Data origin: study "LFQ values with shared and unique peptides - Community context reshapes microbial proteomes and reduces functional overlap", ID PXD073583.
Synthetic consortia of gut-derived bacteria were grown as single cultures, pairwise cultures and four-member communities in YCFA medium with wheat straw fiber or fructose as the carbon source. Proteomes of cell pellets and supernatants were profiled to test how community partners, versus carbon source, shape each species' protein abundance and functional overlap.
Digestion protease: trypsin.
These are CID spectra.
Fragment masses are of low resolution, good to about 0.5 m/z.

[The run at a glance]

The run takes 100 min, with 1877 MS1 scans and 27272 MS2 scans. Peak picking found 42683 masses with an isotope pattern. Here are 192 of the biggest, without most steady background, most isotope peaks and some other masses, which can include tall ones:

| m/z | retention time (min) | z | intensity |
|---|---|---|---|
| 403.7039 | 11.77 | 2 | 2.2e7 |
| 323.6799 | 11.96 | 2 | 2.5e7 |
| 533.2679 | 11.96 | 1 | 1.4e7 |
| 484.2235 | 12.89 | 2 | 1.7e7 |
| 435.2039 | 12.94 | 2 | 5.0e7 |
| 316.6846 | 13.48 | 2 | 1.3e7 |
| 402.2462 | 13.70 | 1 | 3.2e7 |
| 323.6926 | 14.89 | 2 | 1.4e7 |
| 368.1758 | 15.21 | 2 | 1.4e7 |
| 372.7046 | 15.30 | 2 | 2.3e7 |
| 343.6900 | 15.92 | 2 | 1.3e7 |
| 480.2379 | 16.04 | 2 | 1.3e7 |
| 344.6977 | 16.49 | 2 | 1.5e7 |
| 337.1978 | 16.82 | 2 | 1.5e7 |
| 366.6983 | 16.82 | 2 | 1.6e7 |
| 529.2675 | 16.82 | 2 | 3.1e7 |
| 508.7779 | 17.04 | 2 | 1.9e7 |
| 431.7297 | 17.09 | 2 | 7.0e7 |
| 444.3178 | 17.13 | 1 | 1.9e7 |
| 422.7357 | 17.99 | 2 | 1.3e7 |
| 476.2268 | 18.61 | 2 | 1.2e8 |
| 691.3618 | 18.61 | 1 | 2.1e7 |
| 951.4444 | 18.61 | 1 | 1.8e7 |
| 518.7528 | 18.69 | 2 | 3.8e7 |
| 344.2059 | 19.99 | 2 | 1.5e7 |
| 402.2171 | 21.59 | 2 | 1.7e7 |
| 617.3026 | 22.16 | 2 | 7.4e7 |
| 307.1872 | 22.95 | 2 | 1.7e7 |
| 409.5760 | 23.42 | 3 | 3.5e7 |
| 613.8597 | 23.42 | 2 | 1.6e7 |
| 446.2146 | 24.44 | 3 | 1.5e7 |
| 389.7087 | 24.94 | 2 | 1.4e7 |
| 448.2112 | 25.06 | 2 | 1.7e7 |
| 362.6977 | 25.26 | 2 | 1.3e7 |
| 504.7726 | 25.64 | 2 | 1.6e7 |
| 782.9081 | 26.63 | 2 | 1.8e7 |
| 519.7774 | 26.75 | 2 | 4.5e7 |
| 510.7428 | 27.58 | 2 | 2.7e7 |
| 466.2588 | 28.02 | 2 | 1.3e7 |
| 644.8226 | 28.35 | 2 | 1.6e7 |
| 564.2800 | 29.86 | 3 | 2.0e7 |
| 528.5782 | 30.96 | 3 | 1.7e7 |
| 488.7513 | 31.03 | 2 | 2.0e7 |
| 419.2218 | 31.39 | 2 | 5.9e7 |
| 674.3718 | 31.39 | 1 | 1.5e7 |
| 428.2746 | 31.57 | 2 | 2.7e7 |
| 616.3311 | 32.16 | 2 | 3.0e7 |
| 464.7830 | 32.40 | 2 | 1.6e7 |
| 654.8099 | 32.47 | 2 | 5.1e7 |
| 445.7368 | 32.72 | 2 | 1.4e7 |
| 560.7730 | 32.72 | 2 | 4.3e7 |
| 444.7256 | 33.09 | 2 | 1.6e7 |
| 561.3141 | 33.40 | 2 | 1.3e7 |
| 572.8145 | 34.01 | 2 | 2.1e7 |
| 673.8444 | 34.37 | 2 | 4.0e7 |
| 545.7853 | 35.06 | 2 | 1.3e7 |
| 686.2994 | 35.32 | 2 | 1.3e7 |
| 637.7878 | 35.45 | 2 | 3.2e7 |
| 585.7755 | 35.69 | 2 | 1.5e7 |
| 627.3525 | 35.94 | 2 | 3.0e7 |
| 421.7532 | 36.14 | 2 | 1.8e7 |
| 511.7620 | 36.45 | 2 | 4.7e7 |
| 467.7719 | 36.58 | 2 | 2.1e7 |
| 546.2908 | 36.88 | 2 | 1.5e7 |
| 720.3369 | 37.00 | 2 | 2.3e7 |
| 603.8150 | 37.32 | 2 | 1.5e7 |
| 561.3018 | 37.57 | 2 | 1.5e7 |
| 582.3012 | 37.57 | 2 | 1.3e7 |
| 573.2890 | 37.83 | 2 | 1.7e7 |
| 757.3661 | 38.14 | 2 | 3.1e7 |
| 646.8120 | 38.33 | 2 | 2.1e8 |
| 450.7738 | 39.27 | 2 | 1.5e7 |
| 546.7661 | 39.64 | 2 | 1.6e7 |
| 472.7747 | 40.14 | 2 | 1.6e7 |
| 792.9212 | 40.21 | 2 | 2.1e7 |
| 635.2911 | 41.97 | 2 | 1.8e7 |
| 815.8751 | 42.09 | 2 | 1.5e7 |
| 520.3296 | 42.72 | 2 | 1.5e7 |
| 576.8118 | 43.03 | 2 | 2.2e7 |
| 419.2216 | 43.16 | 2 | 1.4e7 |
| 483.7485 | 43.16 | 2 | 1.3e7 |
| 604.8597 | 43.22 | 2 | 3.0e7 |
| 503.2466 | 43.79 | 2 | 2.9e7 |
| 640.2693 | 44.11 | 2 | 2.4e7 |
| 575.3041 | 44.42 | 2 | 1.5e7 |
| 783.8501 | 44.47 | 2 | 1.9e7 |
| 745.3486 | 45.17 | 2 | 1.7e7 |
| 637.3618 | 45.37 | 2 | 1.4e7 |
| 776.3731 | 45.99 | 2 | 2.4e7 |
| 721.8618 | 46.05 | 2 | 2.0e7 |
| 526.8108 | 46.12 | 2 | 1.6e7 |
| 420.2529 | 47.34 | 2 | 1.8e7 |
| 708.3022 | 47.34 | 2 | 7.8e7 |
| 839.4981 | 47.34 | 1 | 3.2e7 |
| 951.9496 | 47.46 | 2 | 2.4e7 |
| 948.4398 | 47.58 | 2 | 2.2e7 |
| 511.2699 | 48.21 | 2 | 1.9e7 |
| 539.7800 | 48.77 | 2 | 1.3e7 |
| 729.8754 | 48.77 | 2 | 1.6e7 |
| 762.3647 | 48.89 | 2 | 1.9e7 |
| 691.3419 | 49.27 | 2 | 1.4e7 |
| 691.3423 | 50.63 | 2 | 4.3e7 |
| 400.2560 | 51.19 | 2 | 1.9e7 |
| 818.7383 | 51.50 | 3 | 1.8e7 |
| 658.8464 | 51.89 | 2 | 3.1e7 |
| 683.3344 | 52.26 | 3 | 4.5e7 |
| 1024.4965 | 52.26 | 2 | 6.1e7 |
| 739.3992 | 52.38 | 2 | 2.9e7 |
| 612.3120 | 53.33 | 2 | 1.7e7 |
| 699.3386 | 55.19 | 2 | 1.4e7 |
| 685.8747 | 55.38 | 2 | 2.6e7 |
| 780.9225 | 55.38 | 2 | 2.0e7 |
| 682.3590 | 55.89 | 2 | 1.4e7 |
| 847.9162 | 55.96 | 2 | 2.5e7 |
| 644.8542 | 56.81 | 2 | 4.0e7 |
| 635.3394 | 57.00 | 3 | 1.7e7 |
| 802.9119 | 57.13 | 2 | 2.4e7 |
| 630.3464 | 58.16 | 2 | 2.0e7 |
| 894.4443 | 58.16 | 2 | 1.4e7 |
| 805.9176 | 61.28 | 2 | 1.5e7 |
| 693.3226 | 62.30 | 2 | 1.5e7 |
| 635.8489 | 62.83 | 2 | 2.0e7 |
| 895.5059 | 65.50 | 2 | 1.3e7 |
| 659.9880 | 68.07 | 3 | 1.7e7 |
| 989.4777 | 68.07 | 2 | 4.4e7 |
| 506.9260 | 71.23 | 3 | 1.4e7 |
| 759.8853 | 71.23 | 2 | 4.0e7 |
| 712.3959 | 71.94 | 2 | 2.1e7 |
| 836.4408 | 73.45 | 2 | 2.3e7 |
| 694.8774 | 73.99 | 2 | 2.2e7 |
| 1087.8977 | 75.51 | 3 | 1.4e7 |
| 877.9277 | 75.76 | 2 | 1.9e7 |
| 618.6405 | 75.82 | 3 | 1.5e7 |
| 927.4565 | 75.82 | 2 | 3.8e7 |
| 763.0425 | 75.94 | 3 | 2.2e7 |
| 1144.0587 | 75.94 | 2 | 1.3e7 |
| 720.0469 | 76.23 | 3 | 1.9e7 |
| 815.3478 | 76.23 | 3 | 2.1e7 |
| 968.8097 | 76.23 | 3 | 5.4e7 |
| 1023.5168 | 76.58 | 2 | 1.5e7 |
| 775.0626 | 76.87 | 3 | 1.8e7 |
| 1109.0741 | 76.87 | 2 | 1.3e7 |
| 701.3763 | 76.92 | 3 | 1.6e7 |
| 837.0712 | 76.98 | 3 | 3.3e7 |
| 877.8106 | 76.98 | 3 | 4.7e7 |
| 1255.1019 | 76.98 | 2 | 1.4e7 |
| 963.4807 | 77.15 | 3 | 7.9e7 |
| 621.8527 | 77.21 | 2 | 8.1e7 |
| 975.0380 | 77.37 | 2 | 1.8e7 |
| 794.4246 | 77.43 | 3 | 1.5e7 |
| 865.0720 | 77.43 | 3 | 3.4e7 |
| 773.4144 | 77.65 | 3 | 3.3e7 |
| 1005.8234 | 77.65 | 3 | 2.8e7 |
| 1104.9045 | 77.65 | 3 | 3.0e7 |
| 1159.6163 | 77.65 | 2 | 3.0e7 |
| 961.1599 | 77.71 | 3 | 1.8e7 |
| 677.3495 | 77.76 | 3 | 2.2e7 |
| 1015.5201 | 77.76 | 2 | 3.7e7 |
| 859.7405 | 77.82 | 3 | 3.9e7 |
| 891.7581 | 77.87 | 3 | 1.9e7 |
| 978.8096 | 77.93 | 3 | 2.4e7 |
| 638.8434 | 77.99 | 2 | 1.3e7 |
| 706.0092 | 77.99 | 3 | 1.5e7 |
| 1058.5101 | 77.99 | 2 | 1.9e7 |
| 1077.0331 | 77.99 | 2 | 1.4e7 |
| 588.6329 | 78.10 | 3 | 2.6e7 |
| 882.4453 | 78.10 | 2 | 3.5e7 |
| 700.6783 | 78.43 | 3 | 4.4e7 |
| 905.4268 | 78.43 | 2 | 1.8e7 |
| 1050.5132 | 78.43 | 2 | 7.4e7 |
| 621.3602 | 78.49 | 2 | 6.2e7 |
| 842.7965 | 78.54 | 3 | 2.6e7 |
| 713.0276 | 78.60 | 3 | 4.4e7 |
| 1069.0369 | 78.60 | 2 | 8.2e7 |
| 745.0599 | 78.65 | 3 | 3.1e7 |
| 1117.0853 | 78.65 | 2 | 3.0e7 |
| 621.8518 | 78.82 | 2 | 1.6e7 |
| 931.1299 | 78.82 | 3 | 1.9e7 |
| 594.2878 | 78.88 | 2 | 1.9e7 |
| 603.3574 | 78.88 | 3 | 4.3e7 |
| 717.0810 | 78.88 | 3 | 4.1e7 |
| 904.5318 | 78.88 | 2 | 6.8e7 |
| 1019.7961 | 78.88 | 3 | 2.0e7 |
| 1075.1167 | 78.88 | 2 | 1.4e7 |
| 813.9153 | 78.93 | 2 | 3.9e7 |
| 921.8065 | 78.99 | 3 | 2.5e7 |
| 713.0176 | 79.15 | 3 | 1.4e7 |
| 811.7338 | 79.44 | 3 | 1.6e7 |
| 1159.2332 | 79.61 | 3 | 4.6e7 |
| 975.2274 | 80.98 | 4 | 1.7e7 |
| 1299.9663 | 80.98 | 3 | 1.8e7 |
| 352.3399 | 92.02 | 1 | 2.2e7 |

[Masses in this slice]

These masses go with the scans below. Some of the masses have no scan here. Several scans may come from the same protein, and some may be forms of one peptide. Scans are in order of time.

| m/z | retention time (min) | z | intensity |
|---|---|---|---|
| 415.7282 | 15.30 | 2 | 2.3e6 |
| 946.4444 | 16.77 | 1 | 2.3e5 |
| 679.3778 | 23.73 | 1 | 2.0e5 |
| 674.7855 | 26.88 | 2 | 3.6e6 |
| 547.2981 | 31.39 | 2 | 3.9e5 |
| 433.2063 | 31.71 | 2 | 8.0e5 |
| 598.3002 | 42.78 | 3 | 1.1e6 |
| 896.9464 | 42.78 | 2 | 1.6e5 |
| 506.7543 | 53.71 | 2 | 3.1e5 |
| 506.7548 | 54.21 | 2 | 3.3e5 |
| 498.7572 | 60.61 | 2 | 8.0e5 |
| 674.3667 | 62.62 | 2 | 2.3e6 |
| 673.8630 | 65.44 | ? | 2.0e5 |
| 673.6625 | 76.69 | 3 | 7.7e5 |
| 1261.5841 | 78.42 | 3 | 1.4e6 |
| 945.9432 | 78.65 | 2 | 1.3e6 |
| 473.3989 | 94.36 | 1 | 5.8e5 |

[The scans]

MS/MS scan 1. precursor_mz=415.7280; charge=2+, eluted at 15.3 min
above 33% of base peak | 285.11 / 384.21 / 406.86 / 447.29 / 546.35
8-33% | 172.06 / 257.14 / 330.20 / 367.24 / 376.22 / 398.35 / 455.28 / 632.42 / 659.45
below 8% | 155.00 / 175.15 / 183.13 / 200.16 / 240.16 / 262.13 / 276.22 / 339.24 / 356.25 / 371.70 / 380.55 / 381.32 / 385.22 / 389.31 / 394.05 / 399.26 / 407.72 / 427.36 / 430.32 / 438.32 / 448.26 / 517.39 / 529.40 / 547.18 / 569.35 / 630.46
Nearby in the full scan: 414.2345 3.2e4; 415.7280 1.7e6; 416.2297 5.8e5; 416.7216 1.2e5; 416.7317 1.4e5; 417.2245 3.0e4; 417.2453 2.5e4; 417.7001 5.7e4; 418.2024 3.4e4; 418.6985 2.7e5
Identified fragments: 175.15 is y1, 262.13 is y2, 376.22 is y3, 447.29 is y4, 546.35 is y5, 659.45 is y6, 330.20 is y6++, 172.06 is b2, 285.11 is b3, 384.21 is b4, 455.28 is b5, 569.35 is b6, 367.24 is b4-NH3, 438.32 is b5-NH3, 257.14 is a3, 356.25 is a4, 406.86 is parent-H2O++, 385.22 is b4 isotope, 448.26 is y4 isotope, 547.18 is y5 isotope
Candidate: GNIVANSR (prob. 0.99)
Source protein: TldD protein (SAMN02745229_01034, A0A1M5WJA1, Butyrivibrio fibrisolvens)

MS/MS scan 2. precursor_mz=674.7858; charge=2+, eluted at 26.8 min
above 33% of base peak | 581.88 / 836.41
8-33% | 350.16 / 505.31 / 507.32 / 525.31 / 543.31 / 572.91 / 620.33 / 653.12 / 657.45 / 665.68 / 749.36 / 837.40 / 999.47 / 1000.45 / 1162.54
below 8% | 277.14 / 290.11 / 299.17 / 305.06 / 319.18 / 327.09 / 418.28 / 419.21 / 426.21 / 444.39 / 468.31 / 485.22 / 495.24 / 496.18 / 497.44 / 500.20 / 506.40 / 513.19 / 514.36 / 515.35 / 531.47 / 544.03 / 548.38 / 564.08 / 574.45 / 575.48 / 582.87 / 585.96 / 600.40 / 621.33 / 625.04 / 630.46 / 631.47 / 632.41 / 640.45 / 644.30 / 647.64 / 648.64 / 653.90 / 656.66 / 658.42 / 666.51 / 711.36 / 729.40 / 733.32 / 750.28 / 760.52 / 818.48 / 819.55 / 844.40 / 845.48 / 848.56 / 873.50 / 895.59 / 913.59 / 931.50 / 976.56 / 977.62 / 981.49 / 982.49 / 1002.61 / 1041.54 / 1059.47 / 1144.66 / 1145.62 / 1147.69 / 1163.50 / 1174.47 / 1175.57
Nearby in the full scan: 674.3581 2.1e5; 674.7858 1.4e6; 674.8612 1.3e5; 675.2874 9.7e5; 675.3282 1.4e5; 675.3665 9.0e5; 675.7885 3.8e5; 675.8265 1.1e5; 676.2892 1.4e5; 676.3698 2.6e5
Identified fragments: 290.11 is y2, 418.28 is y3, 505.31 is y4, 620.33 is y5, 749.36 is y6, 836.41 is y7, 999.47 is y8, 1162.54 is y9, 581.88 is y9++, 350.16 is b3, 513.19 is b4, 600.40 is b5, 729.40 is b6, 844.40 is b7, 818.48 is y7-H2O, 981.49 is y8-H2O, 572.91 is y9-H2O++, 495.24 is b4-H2O, 711.36 is b6-H2O, 485.22 is a4, 665.68 is parent-H2O++, 419.21 is y3 isotope, 506.40 is y4 isotope, 514.36 is b4 isotope, 621.33 is y5 isotope, 750.28 is y6 isotope, 819.55 is y7-H2O isotope, 837.40 is y7 isotope, 845.48 is b7 isotope, 1000.45 is y8 isotope, 1163.50 is y9 isotope
Candidate: SVYYSEDSQDR (prob. 0.99)
Source protein: TldD protein (SAMN02745229_01034, A0A1M5WJA1, Butyrivibrio fibrisolvens)

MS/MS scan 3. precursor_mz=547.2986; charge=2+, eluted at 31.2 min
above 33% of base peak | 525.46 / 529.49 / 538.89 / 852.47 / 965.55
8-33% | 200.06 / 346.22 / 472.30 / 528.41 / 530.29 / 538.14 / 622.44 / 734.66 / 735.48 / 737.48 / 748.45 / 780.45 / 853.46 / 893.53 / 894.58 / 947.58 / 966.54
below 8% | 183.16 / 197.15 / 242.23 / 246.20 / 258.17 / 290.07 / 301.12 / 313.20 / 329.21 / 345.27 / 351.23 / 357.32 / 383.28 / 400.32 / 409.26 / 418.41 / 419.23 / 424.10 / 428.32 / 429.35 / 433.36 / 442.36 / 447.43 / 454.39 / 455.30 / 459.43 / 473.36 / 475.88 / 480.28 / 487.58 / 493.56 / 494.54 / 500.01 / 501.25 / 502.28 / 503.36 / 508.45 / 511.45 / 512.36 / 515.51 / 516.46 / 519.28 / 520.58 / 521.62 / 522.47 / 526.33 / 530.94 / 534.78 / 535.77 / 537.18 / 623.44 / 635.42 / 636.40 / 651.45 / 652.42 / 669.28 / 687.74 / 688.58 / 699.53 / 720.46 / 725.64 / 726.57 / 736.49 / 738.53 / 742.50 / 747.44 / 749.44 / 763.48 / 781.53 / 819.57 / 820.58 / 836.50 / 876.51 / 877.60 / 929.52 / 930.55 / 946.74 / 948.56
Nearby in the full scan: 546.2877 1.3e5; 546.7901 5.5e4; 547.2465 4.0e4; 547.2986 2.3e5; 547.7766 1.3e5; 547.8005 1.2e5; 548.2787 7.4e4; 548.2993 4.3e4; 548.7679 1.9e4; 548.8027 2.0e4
Identified fragments: 346.22 is y3, 459.43 is y4, 622.44 is y5, 737.48 is y6, 852.47 is y7, 965.55 is y8, 242.23 is b2, 357.32 is b3, 472.30 is b4, 635.42 is b5, 748.45 is b6, 819.57 is b7, 947.58 is b8, 442.36 is y4-NH3, 455.30 is b4-NH3, 929.52 is b8-H2O, 930.55 is b8-NH3, 538.14 is parent-H2O++, 473.36 is b4 isotope, 623.44 is y5 isotope, 738.53 is y6 isotope, 749.44 is b6 isotope, 820.58 is b7 isotope, 853.46 is y7 isotope, 966.54 is y8 isotope
Candidate: KIDDYIAQK (prob. 0.99)
Source protein: TldD protein (SAMN02745229_01034, A0A1M5WJA1, Butyrivibrio fibrisolvens)

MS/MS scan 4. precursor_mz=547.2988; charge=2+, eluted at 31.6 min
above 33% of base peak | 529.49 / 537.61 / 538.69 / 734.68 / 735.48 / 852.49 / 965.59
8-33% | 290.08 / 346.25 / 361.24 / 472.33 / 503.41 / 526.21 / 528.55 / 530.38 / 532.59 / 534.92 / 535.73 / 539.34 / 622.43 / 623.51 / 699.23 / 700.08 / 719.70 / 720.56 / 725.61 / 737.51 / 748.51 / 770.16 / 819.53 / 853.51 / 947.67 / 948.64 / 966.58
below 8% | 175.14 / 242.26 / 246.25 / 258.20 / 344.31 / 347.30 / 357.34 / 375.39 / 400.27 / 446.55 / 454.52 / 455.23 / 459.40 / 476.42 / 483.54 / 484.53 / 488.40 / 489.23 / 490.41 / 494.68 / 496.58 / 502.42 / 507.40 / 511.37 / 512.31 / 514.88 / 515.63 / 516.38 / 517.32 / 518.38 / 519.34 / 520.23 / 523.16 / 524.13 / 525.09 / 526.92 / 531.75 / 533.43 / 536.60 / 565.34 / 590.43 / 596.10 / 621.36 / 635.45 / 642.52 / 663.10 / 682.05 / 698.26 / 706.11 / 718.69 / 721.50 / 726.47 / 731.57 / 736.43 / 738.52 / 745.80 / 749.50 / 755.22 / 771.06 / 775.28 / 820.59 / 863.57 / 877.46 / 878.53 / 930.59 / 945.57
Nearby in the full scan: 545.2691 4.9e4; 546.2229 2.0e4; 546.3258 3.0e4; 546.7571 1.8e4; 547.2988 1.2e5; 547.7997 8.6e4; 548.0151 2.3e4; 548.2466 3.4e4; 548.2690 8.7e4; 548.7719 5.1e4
Same precursor as scan 3 and at about the same time. Recurring here: scan 3's b6, b7, y3, y4, y5, y6, y7 and y8.
Identified fragments: 346.25 is y3, 459.40 is y4, 622.43 is y5, 737.51 is y6, 852.49 is y7, 965.59 is y8, 242.26 is b2, 357.34 is b3, 472.33 is b4, 635.45 is b5, 748.51 is b6, 819.53 is b7, 258.20 is y2-NH3, 930.59 is b8-NH3, 538.69 is parent-H2O++, 623.51 is y5 isotope, 738.52 is y6 isotope, 749.50 is b6 isotope, 820.59 is b7 isotope, 853.51 is y7 isotope, 966.58 is y8 isotope
Candidate: KIDDYIAQK (prob. 0.99)
Source protein: TldD protein (SAMN02745229_01034, A0A1M5WJA1, Butyrivibrio fibrisolvens)

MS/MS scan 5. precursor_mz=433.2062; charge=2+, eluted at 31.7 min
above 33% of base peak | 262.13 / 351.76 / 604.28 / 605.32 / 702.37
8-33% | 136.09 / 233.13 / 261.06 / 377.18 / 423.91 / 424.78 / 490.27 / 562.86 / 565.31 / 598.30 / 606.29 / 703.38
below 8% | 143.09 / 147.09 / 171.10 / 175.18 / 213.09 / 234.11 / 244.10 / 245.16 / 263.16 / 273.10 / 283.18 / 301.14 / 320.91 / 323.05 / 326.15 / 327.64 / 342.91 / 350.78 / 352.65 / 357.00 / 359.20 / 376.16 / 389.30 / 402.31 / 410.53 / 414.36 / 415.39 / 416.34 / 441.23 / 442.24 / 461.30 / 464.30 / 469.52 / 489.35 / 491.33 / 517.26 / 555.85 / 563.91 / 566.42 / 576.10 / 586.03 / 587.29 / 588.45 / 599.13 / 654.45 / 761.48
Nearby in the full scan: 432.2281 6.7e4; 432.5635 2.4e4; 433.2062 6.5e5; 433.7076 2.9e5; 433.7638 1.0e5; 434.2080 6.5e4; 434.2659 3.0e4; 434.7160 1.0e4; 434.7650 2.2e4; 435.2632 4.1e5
Identified fragments: 262.13 is y2, 377.18 is y3, 490.27 is y4, 605.32 is y5, 702.37 is y6, 351.76 is y6++, 261.06 is b2, 376.16 is b3, 489.35 is b4, 604.28 is b5, 233.13 is a2, 491.33 is y4 isotope, 606.29 is y5 isotope, 703.38 is y6 isotope
Candidate: YPDLDSR (prob. 0.90)
Source protein: TldD protein (SAMN02745229_01034, A0A1M5WJA1, Butyrivibrio fibrisolvens)

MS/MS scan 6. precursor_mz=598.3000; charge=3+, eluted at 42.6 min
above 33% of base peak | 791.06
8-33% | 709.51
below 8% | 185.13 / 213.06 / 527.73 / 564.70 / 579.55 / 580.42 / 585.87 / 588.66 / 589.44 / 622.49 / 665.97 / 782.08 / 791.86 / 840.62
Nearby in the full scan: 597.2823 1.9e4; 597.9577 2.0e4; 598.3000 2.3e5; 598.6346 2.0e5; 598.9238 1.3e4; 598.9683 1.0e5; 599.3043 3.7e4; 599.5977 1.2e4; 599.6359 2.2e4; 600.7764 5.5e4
Identified fragments: 665.97 is y12++, 709.51 is y13++, 791.06 is y14++, 840.62 is y15++, 213.06 is b2, 782.08 is y14-H2O++
Candidate: IVYSSDAYDGHLVTPR (prob. 0.90)
Source protein: TldD protein (SAMN02745229_01034, A0A1M5WJA1, Butyrivibrio fibrisolvens)

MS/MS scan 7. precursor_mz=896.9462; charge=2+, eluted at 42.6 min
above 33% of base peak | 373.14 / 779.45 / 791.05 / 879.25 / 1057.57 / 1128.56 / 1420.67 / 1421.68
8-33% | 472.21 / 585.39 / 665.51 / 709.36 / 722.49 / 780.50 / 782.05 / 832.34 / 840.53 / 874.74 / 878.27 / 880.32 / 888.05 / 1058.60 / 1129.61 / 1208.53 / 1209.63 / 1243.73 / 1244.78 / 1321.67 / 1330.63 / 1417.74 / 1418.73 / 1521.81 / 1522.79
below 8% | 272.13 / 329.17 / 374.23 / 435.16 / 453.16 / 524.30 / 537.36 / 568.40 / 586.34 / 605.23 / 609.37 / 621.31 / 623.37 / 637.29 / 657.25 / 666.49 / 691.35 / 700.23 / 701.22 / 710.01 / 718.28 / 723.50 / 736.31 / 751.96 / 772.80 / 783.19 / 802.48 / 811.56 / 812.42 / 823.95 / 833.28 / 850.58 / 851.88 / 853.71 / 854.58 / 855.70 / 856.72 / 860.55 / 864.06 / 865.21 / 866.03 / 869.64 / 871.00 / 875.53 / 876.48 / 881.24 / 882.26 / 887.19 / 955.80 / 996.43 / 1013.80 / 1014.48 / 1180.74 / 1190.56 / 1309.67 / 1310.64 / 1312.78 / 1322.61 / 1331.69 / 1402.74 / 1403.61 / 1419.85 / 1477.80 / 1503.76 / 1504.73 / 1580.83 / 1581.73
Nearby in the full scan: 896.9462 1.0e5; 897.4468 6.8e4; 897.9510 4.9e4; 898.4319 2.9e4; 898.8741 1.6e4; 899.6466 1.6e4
The same neutral mass as scan 6, at another charge and at about the same time. Shared peaks include scan 6's y13++, y14++ and y15++.
Identified fragments: 272.13 is y2, 373.14 is y3, 472.21 is y4, 585.39 is y5, 722.49 is y6, 779.45 is y7, 1057.57 is y9, 1128.56 is y10, 1243.73 is y11, 1330.63 is y12, 1417.74 is y13, 709.36 is y13++, 1580.83 is y14, 791.05 is y14++, 840.53 is y15++, 736.31 is b7, 1014.48 is b9, 1208.53 is b11, 1321.67 is b12, 1420.67 is b13, 1521.81 is b14, 568.40 is y5-NH3, 782.05 is y14-H2O++, 718.28 is b7-H2O, 996.43 is b9-H2O, 1190.56 is b11-H2O, 1402.74 is b13-H2O, 1503.76 is b14-H2O, 637.29 is a6, 888.05 is parent-H2O++, 374.23 is y3 isotope, 586.34 is y5 isotope, 723.50 is y6 isotope, 780.50 is y7 isotope, 1058.60 is y9 isotope, 1129.61 is y10 isotope, 1209.63 is b11 isotope, 1244.78 is y11 isotope, 1322.61 is b12 isotope, 1331.69 is y12 isotope, 1403.61 is b13-H2O isotope, 1418.73 is y13 isotope, 1421.68 is b13 isotope, 1522.79 is b14 isotope, 1581.73 is y14 isotope
Candidate: IVYSSDAYDGHLVTPR (prob. 0.99)
Source protein: TldD protein (SAMN02745229_01034, A0A1M5WJA1, Butyrivibrio fibrisolvens)

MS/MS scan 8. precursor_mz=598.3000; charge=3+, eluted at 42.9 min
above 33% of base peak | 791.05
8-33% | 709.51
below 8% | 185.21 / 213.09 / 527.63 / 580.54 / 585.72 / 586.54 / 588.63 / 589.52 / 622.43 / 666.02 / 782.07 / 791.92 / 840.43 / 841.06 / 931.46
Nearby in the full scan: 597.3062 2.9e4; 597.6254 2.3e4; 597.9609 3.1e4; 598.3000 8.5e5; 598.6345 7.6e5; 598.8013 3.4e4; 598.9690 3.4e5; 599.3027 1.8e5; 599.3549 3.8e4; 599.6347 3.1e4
Same precursor as scan 6 and at about the same time. Recurring here: that scan's b2, y12++, y13++, y14++ and y15++.
Identified fragments: 666.02 is y12++, 709.51 is y13++, 791.05 is y14++, 840.43 is y15++, 213.09 is b2, 782.07 is y14-H2O++
Candidate: IVYSSDAYDGHLVTPR (prob. 0.90)
Source protein: TldD protein (SAMN02745229_01034, A0A1M5WJA1, Butyrivibrio fibrisolvens)

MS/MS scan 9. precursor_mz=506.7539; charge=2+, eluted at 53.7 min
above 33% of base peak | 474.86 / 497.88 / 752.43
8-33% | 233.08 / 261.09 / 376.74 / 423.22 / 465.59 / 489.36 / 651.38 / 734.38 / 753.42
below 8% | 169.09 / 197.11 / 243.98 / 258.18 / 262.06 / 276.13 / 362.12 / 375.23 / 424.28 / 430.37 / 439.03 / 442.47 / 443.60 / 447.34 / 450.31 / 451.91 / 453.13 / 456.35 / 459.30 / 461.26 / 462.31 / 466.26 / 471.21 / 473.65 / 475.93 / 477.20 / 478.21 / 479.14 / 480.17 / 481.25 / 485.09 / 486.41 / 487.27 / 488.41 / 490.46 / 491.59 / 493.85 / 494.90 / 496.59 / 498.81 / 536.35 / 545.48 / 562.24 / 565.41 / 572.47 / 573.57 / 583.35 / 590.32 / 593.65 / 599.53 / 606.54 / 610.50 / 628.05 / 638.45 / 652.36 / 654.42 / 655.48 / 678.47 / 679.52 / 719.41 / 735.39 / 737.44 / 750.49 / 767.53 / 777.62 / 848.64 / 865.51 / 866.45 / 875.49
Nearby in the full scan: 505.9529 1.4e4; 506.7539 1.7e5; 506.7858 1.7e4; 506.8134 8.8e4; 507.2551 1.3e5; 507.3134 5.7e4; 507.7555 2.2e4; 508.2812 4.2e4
Identified fragments: 276.13 is y2, 423.22 is y3, 536.35 is y4, 651.38 is y5, 752.43 is y6, 376.74 is y6++, 865.51 is y7, 261.09 is b2, 362.12 is b3, 477.20 is b4, 590.32 is b5, 866.45 is b7, 734.38 is y6-H2O, 459.30 is b4-H2O, 233.08 is a2, 497.88 is parent-H2O++, 424.28 is y3 isotope, 652.36 is y5 isotope, 753.42 is y6 isotope
Candidate: M(ox)LTDIFEK (prob. 0.99)
Source protein: TldD protein (SAMN02745229_01034, A0A1M5WJA1, Butyrivibrio fibrisolvens)

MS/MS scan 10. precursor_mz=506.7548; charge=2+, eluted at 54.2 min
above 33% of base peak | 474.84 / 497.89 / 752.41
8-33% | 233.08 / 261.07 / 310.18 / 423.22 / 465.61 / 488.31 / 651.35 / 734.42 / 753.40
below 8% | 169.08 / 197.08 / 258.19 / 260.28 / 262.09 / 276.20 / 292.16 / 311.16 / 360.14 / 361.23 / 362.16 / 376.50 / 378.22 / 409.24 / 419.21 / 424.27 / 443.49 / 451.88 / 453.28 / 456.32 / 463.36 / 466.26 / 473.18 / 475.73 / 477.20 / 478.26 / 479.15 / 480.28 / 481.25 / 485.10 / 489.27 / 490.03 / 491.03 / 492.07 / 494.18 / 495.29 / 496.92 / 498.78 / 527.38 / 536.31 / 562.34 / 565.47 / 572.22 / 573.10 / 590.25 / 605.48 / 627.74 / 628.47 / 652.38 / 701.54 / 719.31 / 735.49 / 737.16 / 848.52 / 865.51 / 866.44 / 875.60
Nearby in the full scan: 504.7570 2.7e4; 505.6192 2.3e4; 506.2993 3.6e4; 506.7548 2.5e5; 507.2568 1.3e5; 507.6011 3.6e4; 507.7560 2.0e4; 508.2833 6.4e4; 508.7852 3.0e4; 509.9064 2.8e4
The same precursor as scan 9. Shared peaks include that scan's b5, b7, y2, y3, y4, y5, y6 and y7.
Identified fragments: 276.20 is y2, 423.22 is y3, 536.31 is y4, 651.35 is y5, 752.41 is y6, 865.51 is y7, 261.07 is b2, 362.16 is b3, 477.20 is b4, 590.25 is b5, 866.44 is b7, 734.42 is y6-H2O, 233.08 is a2, 497.89 is parent-H2O++, 424.27 is y3 isotope, 478.26 is b4 isotope, 652.38 is y5 isotope, 735.49 is y6-H2O isotope, 753.40 is y6 isotope
Candidate: M(ox)LTDIFEK (prob. 0.99)
Source protein: TldD protein (SAMN02745229_01034, A0A1M5WJA1, Butyrivibrio fibrisolvens)

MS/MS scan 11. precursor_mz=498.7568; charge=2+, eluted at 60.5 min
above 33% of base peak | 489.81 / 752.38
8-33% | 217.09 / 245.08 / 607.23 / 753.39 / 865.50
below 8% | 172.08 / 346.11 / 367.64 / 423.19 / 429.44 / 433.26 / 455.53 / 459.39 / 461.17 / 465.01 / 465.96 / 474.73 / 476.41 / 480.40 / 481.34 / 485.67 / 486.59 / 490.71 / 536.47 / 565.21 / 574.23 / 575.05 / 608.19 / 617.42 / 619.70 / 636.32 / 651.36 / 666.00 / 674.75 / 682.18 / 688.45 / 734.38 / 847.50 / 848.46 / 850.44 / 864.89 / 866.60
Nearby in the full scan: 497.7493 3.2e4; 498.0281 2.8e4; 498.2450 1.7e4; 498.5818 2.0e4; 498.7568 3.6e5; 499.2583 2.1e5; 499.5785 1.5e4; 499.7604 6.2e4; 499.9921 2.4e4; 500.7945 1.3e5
Against scan 9, the neutral mass is about 15.99 Da lighter. Recurring here: that scan's y3, y5, y6 and y7. Shifted by that mass: that scan's b2 to 245.08, b3 to 346.11, b5 to 574.23, b7 to 850.44.
Identified fragments: 423.19 is y3, 651.36 is y5, 752.38 is y6, 865.50 is y7, 245.08 is b2, 346.11 is b3, 574.23 is b5, 850.44 is b7, 217.09 is a2, 489.81 is parent-H2O++, 753.39 is y6 isotope, 866.60 is y7 isotope
Candidate: MLTDIFEK (prob. 0.99)
Source protein: TldD protein (SAMN02745229_01034, A0A1M5WJA1, Butyrivibrio fibrisolvens)

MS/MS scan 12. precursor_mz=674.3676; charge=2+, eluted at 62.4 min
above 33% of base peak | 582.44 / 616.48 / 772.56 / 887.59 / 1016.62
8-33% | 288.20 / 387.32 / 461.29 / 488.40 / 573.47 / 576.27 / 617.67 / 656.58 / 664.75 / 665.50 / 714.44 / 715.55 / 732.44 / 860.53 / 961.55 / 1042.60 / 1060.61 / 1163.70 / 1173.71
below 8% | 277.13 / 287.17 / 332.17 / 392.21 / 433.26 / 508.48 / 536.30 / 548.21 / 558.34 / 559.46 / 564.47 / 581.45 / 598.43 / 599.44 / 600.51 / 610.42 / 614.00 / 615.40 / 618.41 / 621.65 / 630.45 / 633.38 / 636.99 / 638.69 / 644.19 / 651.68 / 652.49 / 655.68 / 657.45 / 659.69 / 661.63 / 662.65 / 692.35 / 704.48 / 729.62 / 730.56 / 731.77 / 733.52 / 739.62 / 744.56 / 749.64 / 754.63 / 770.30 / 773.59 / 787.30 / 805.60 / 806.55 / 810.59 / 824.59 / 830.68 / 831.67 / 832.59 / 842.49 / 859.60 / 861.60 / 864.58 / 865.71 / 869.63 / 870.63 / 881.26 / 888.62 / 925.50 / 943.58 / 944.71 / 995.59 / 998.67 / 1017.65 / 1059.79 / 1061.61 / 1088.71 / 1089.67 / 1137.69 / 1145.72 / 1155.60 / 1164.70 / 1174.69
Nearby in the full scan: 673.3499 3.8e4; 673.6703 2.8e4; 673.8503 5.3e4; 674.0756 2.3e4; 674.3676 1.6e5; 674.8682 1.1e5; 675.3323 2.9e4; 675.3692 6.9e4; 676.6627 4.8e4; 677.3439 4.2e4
Identified fragments: 288.20 is y2, 387.32 is y3, 488.40 is y4, 616.48 is y5, 715.55 is y6, 772.56 is y7, 887.59 is y8, 1016.62 is y9, 1163.70 is y10, 582.44 is y10++, 461.29 is b4, 576.27 is b5, 633.38 is b6, 732.44 is b7, 860.53 is b8, 961.55 is b9, 1060.61 is b10, 1173.71 is b11, 598.43 is y5-H2O, 754.63 is y7-H2O, 869.63 is y8-H2O, 998.67 is y9-H2O, 573.47 is y10-H2O++, 558.34 is b5-H2O, 615.40 is b6-H2O, 714.44 is b7-H2O, 842.49 is b8-H2O, 943.58 is b9-H2O, 1042.60 is b10-H2O, 1155.60 is b11-H2O, 665.50 is parent-H2O++, 617.67 is y5 isotope, 733.52 is b7 isotope, 773.59 is y7 isotope, 861.60 is b8 isotope, 888.62 is y8 isotope, 1017.65 is y9 isotope, 1061.61 is b10 isotope, 1164.70 is y10 isotope, 1174.69 is b11 isotope
Candidate: ALFEDGVQTVLR (prob. 0.99)
Source protein: TldD protein (SAMN02745229_01034, A0A1M5WJA1, Butyrivibrio fibrisolvens)

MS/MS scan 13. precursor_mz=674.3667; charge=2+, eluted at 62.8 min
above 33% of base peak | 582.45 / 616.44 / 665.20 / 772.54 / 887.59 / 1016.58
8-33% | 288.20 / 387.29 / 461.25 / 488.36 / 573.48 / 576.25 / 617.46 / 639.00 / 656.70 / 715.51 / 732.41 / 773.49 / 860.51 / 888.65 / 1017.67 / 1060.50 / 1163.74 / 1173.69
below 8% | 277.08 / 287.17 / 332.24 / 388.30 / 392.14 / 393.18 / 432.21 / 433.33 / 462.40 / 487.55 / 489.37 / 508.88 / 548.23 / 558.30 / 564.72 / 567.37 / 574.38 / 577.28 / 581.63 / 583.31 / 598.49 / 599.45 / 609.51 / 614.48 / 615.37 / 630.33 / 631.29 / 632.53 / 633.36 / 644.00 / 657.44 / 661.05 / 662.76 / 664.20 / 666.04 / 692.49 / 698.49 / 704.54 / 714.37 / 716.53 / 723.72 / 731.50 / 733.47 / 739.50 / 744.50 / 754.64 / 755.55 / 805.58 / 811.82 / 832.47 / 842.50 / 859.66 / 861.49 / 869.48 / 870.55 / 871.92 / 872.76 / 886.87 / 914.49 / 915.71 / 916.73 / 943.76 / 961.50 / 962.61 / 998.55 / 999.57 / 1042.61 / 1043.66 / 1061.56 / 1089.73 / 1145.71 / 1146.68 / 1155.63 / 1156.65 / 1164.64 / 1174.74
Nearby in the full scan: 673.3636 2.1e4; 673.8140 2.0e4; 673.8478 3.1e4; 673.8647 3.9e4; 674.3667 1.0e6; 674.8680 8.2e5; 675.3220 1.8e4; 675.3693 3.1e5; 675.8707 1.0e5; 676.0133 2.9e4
Same precursor as scan 12 and at about the same time. Recurring here: that scan's y4, y5, y6, y7, y8, y9, y10 and y10++.
Identified fragments: 288.20 is y2, 387.29 is y3, 488.36 is y4, 616.44 is y5, 715.51 is y6, 772.54 is y7, 887.59 is y8, 1016.58 is y9, 1163.74 is y10, 582.45 is y10++, 639.00 is y11++, 332.24 is b3, 461.25 is b4, 576.25 is b5, 633.36 is b6, 732.41 is b7, 860.51 is b8, 961.50 is b9, 1060.50 is b10, 1173.69 is b11, 598.49 is y5-H2O, 870.55 is y8-NH3, 998.55 is y9-H2O, 573.48 is y10-H2O++, 615.37 is b6-H2O, 714.37 is b7-H2O, 842.50 is b8-H2O, 1042.61 is b10-H2O, 1155.63 is b11-H2O, 433.33 is a4, 548.23 is a5, 832.47 is a8, 665.20 is parent-H2O++, 388.30 is y3 isotope, 462.40 is b4 isotope, 489.37 is y4 isotope, 577.28 is b5 isotope, 617.46 is y5 isotope, 716.53 is y6 isotope, 733.47 is b7 isotope, 773.49 is y7 isotope, 861.49 is b8 isotope, 888.65 is y8 isotope, 962.61 is b9 isotope, 1017.67 is y9 isotope, 1061.56 is b10 isotope, 1164.64 is y10 isotope, 1174.74 is b11 isotope
Candidate: ALFEDGVQTVLR (prob. 0.99)
Source protein: TldD protein (SAMN02745229_01034, A0A1M5WJA1, Butyrivibrio fibrisolvens)

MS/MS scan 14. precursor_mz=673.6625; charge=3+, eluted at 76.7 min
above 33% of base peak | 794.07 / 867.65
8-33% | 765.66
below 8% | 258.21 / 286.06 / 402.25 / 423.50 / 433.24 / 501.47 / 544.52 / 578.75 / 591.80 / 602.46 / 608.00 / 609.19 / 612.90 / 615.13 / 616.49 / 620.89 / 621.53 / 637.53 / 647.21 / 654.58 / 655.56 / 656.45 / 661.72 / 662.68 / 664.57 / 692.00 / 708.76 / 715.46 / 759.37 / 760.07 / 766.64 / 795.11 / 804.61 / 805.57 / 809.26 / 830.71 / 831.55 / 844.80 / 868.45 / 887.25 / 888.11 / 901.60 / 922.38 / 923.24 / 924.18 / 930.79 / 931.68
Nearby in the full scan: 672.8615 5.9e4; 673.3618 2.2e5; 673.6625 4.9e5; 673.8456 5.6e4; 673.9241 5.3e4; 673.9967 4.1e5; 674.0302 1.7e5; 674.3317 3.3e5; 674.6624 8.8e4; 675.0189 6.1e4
Identified fragments: 656.45 is y12++, 692.00 is y13++, 765.66 is y14++, 794.07 is y15++, 867.65 is y16++, 924.18 is y17++, 286.06 is b3, 433.24 is b4
Candidate: DGLFGFASIAEYSDEAAKK (prob. 0.90)
Source protein: TldD protein (SAMN02745229_01034, A0A1M5WJA1, Butyrivibrio fibrisolvens)

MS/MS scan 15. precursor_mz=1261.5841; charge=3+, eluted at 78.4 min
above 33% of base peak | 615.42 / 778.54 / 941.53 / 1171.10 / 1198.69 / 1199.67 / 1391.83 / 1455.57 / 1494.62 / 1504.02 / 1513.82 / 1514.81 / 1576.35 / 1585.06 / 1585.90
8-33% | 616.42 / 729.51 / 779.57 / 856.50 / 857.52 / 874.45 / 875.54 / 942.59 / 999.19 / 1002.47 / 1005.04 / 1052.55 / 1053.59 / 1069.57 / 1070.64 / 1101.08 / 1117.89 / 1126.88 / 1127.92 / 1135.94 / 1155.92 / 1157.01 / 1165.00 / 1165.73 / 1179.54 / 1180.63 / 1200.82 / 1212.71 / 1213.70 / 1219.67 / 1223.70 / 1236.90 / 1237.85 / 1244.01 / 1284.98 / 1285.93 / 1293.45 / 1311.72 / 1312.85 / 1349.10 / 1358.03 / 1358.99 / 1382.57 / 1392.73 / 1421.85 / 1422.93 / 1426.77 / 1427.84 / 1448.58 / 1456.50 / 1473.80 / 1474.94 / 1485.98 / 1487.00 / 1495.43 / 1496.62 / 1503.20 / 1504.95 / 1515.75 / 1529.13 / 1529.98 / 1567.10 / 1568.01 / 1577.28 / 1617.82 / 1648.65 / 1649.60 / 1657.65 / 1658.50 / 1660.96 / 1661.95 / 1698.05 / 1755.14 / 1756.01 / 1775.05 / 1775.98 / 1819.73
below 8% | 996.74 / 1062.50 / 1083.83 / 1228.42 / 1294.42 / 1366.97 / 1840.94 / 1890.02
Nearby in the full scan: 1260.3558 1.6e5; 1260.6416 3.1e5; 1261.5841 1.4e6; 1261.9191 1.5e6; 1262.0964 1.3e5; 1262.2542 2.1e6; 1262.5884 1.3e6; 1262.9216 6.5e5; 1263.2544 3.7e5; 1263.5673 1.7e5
Identified fragments: 615.42 is y5, 778.54 is y6, 941.53 is y7, 1069.57 is y8, 1198.69 is y9, 1311.72 is y10, 1426.77 is y11, 1513.82 is y12, 1660.96 is y13, 1775.05 is y14, 1890.02 is y15, 1083.83 is y17++, 1155.92 is y19++, 1455.57 is y25++, 1529.13 is y26++, 1657.65 is y28++, 874.45 is b8, 1212.71 is b11, 1473.80 is b14, 1617.82 is b16, 1005.04 is b19++, 1135.94 is b21++, 1236.90 is b23++, 1293.45 is b24++, 1358.03 is b25++, 1421.85 is b26++, 1503.20 is b27++, 1585.06 is b28++, 1052.55 is y8-NH3, 1180.63 is y9-H2O, 856.50 is b8-H2O, 1698.05 is b30++ or y29-H2O++, 616.42 is y5 isotope, 779.57 is y6 isotope, 875.54 is b8 isotope, 942.59 is y7 isotope, 1053.59 is y8-NH3 isotope, 1070.64 is y8 isotope, 1199.67 is y9 isotope, 1213.70 is b11 isotope, 1312.85 is y10 isotope, 1427.84 is y11 isotope, 1474.94 is b14 isotope, 1514.81 is y12 isotope, 1661.95 is y13 isotope, 1775.98 is y14 isotope
Candidate: DGTPVEQFKPLGGFGSFEDNFSDIEQYYPELEK (prob. 0.99)
Source protein: TldD protein (SAMN02745229_01034, A0A1M5WJA1, Butyrivibrio fibrisolvens)

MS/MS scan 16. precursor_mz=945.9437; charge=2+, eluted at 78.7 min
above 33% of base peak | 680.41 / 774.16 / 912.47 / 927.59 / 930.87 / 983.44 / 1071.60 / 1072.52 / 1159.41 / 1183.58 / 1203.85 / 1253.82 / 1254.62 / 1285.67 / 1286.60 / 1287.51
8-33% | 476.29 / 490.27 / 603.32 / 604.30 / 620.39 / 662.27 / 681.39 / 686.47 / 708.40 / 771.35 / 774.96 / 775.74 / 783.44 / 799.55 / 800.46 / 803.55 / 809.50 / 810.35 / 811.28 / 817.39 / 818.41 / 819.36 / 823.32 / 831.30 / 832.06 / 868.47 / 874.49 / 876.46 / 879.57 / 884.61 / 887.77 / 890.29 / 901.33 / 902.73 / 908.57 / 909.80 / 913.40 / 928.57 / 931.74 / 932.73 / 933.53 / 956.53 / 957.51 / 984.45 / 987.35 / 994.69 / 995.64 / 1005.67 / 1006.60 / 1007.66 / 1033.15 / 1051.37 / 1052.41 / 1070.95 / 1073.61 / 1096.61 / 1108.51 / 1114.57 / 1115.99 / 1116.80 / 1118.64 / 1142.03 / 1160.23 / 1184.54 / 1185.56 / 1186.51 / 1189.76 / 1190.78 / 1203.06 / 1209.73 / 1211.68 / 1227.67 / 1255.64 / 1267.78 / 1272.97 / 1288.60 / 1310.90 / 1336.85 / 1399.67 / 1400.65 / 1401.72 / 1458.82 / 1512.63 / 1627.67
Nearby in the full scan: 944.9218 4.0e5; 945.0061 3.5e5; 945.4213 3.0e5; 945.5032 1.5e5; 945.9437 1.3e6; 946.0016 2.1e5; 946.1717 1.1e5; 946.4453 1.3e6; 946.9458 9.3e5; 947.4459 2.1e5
Identified fragments: 620.39 is y6, 783.44 is y7, 912.47 is y8, 983.44 is y9, 1096.61 is y10, 1183.58 is y11, 1254.62 is y12, 1401.72 is y13, 1458.82 is y14, 803.55 is y15++, 490.27 is b5, 708.40 is b7, 908.57 is b9, 1108.51 is b11, 603.32 is y6-NH3, 680.41 is a7, 913.40 is y8 isotope, 984.45 is y9 isotope, 1184.54 is y11 isotope, 1255.64 is y12 isotope
Candidate: DGLFGFASIAEYSDEAAK (prob. 0.99)
Source protein: TldD protein (SAMN02745229_01034, A0A1M5WJA1, Butyrivibrio fibrisolvens)

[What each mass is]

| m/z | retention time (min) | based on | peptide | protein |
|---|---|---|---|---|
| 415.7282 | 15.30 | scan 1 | GNIVANSR | TldD protein (A0A1M5WJA1) |
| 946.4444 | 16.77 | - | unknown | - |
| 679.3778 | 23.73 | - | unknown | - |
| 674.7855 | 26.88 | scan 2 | SVYYSEDSQDR | TldD protein (A0A1M5WJA1) |
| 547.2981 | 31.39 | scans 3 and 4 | KIDDYIAQK | TldD protein (A0A1M5WJA1) |
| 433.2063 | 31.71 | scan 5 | YPDLDSR | TldD protein (A0A1M5WJA1) |
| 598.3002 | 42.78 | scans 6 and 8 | IVYSSDAYDGHLVTPR | TldD protein (A0A1M5WJA1) |
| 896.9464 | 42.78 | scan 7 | IVYSSDAYDGHLVTPR | TldD protein (A0A1M5WJA1) |
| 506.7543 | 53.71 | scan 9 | M(ox)LTDIFEK | TldD protein (A0A1M5WJA1) |
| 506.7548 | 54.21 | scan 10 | M(ox)LTDIFEK | TldD protein (A0A1M5WJA1) |
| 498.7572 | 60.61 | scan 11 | MLTDIFEK | TldD protein (A0A1M5WJA1) |
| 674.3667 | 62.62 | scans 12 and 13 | ALFEDGVQTVLR | TldD protein (A0A1M5WJA1) |
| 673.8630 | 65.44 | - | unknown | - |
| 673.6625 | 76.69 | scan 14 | DGLFGFASIAEYSDEAAKK | TldD protein (A0A1M5WJA1) |
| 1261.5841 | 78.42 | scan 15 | DGTPVEQFKPLGGFGSFEDNFSDIEQYYPELEK | TldD protein (A0A1M5WJA1) |
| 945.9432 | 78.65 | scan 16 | DGLFGFASIAEYSDEAAK | TldD protein (A0A1M5WJA1) |
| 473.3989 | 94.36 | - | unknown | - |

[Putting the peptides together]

- Scans 1, 2, 3, 4, 5, 6, 7, 8, 9, 10, 11, 12, 13, 14, 15 and 16: 10 peptides of TldD protein (SAMN02745229_01034, A0A1M5WJA1, Butyrivibrio fibrisolvens). These scans cover residues 1-8, 11-22, 36-43, 56-74, 126-168 and 181-213 of its 462 residues.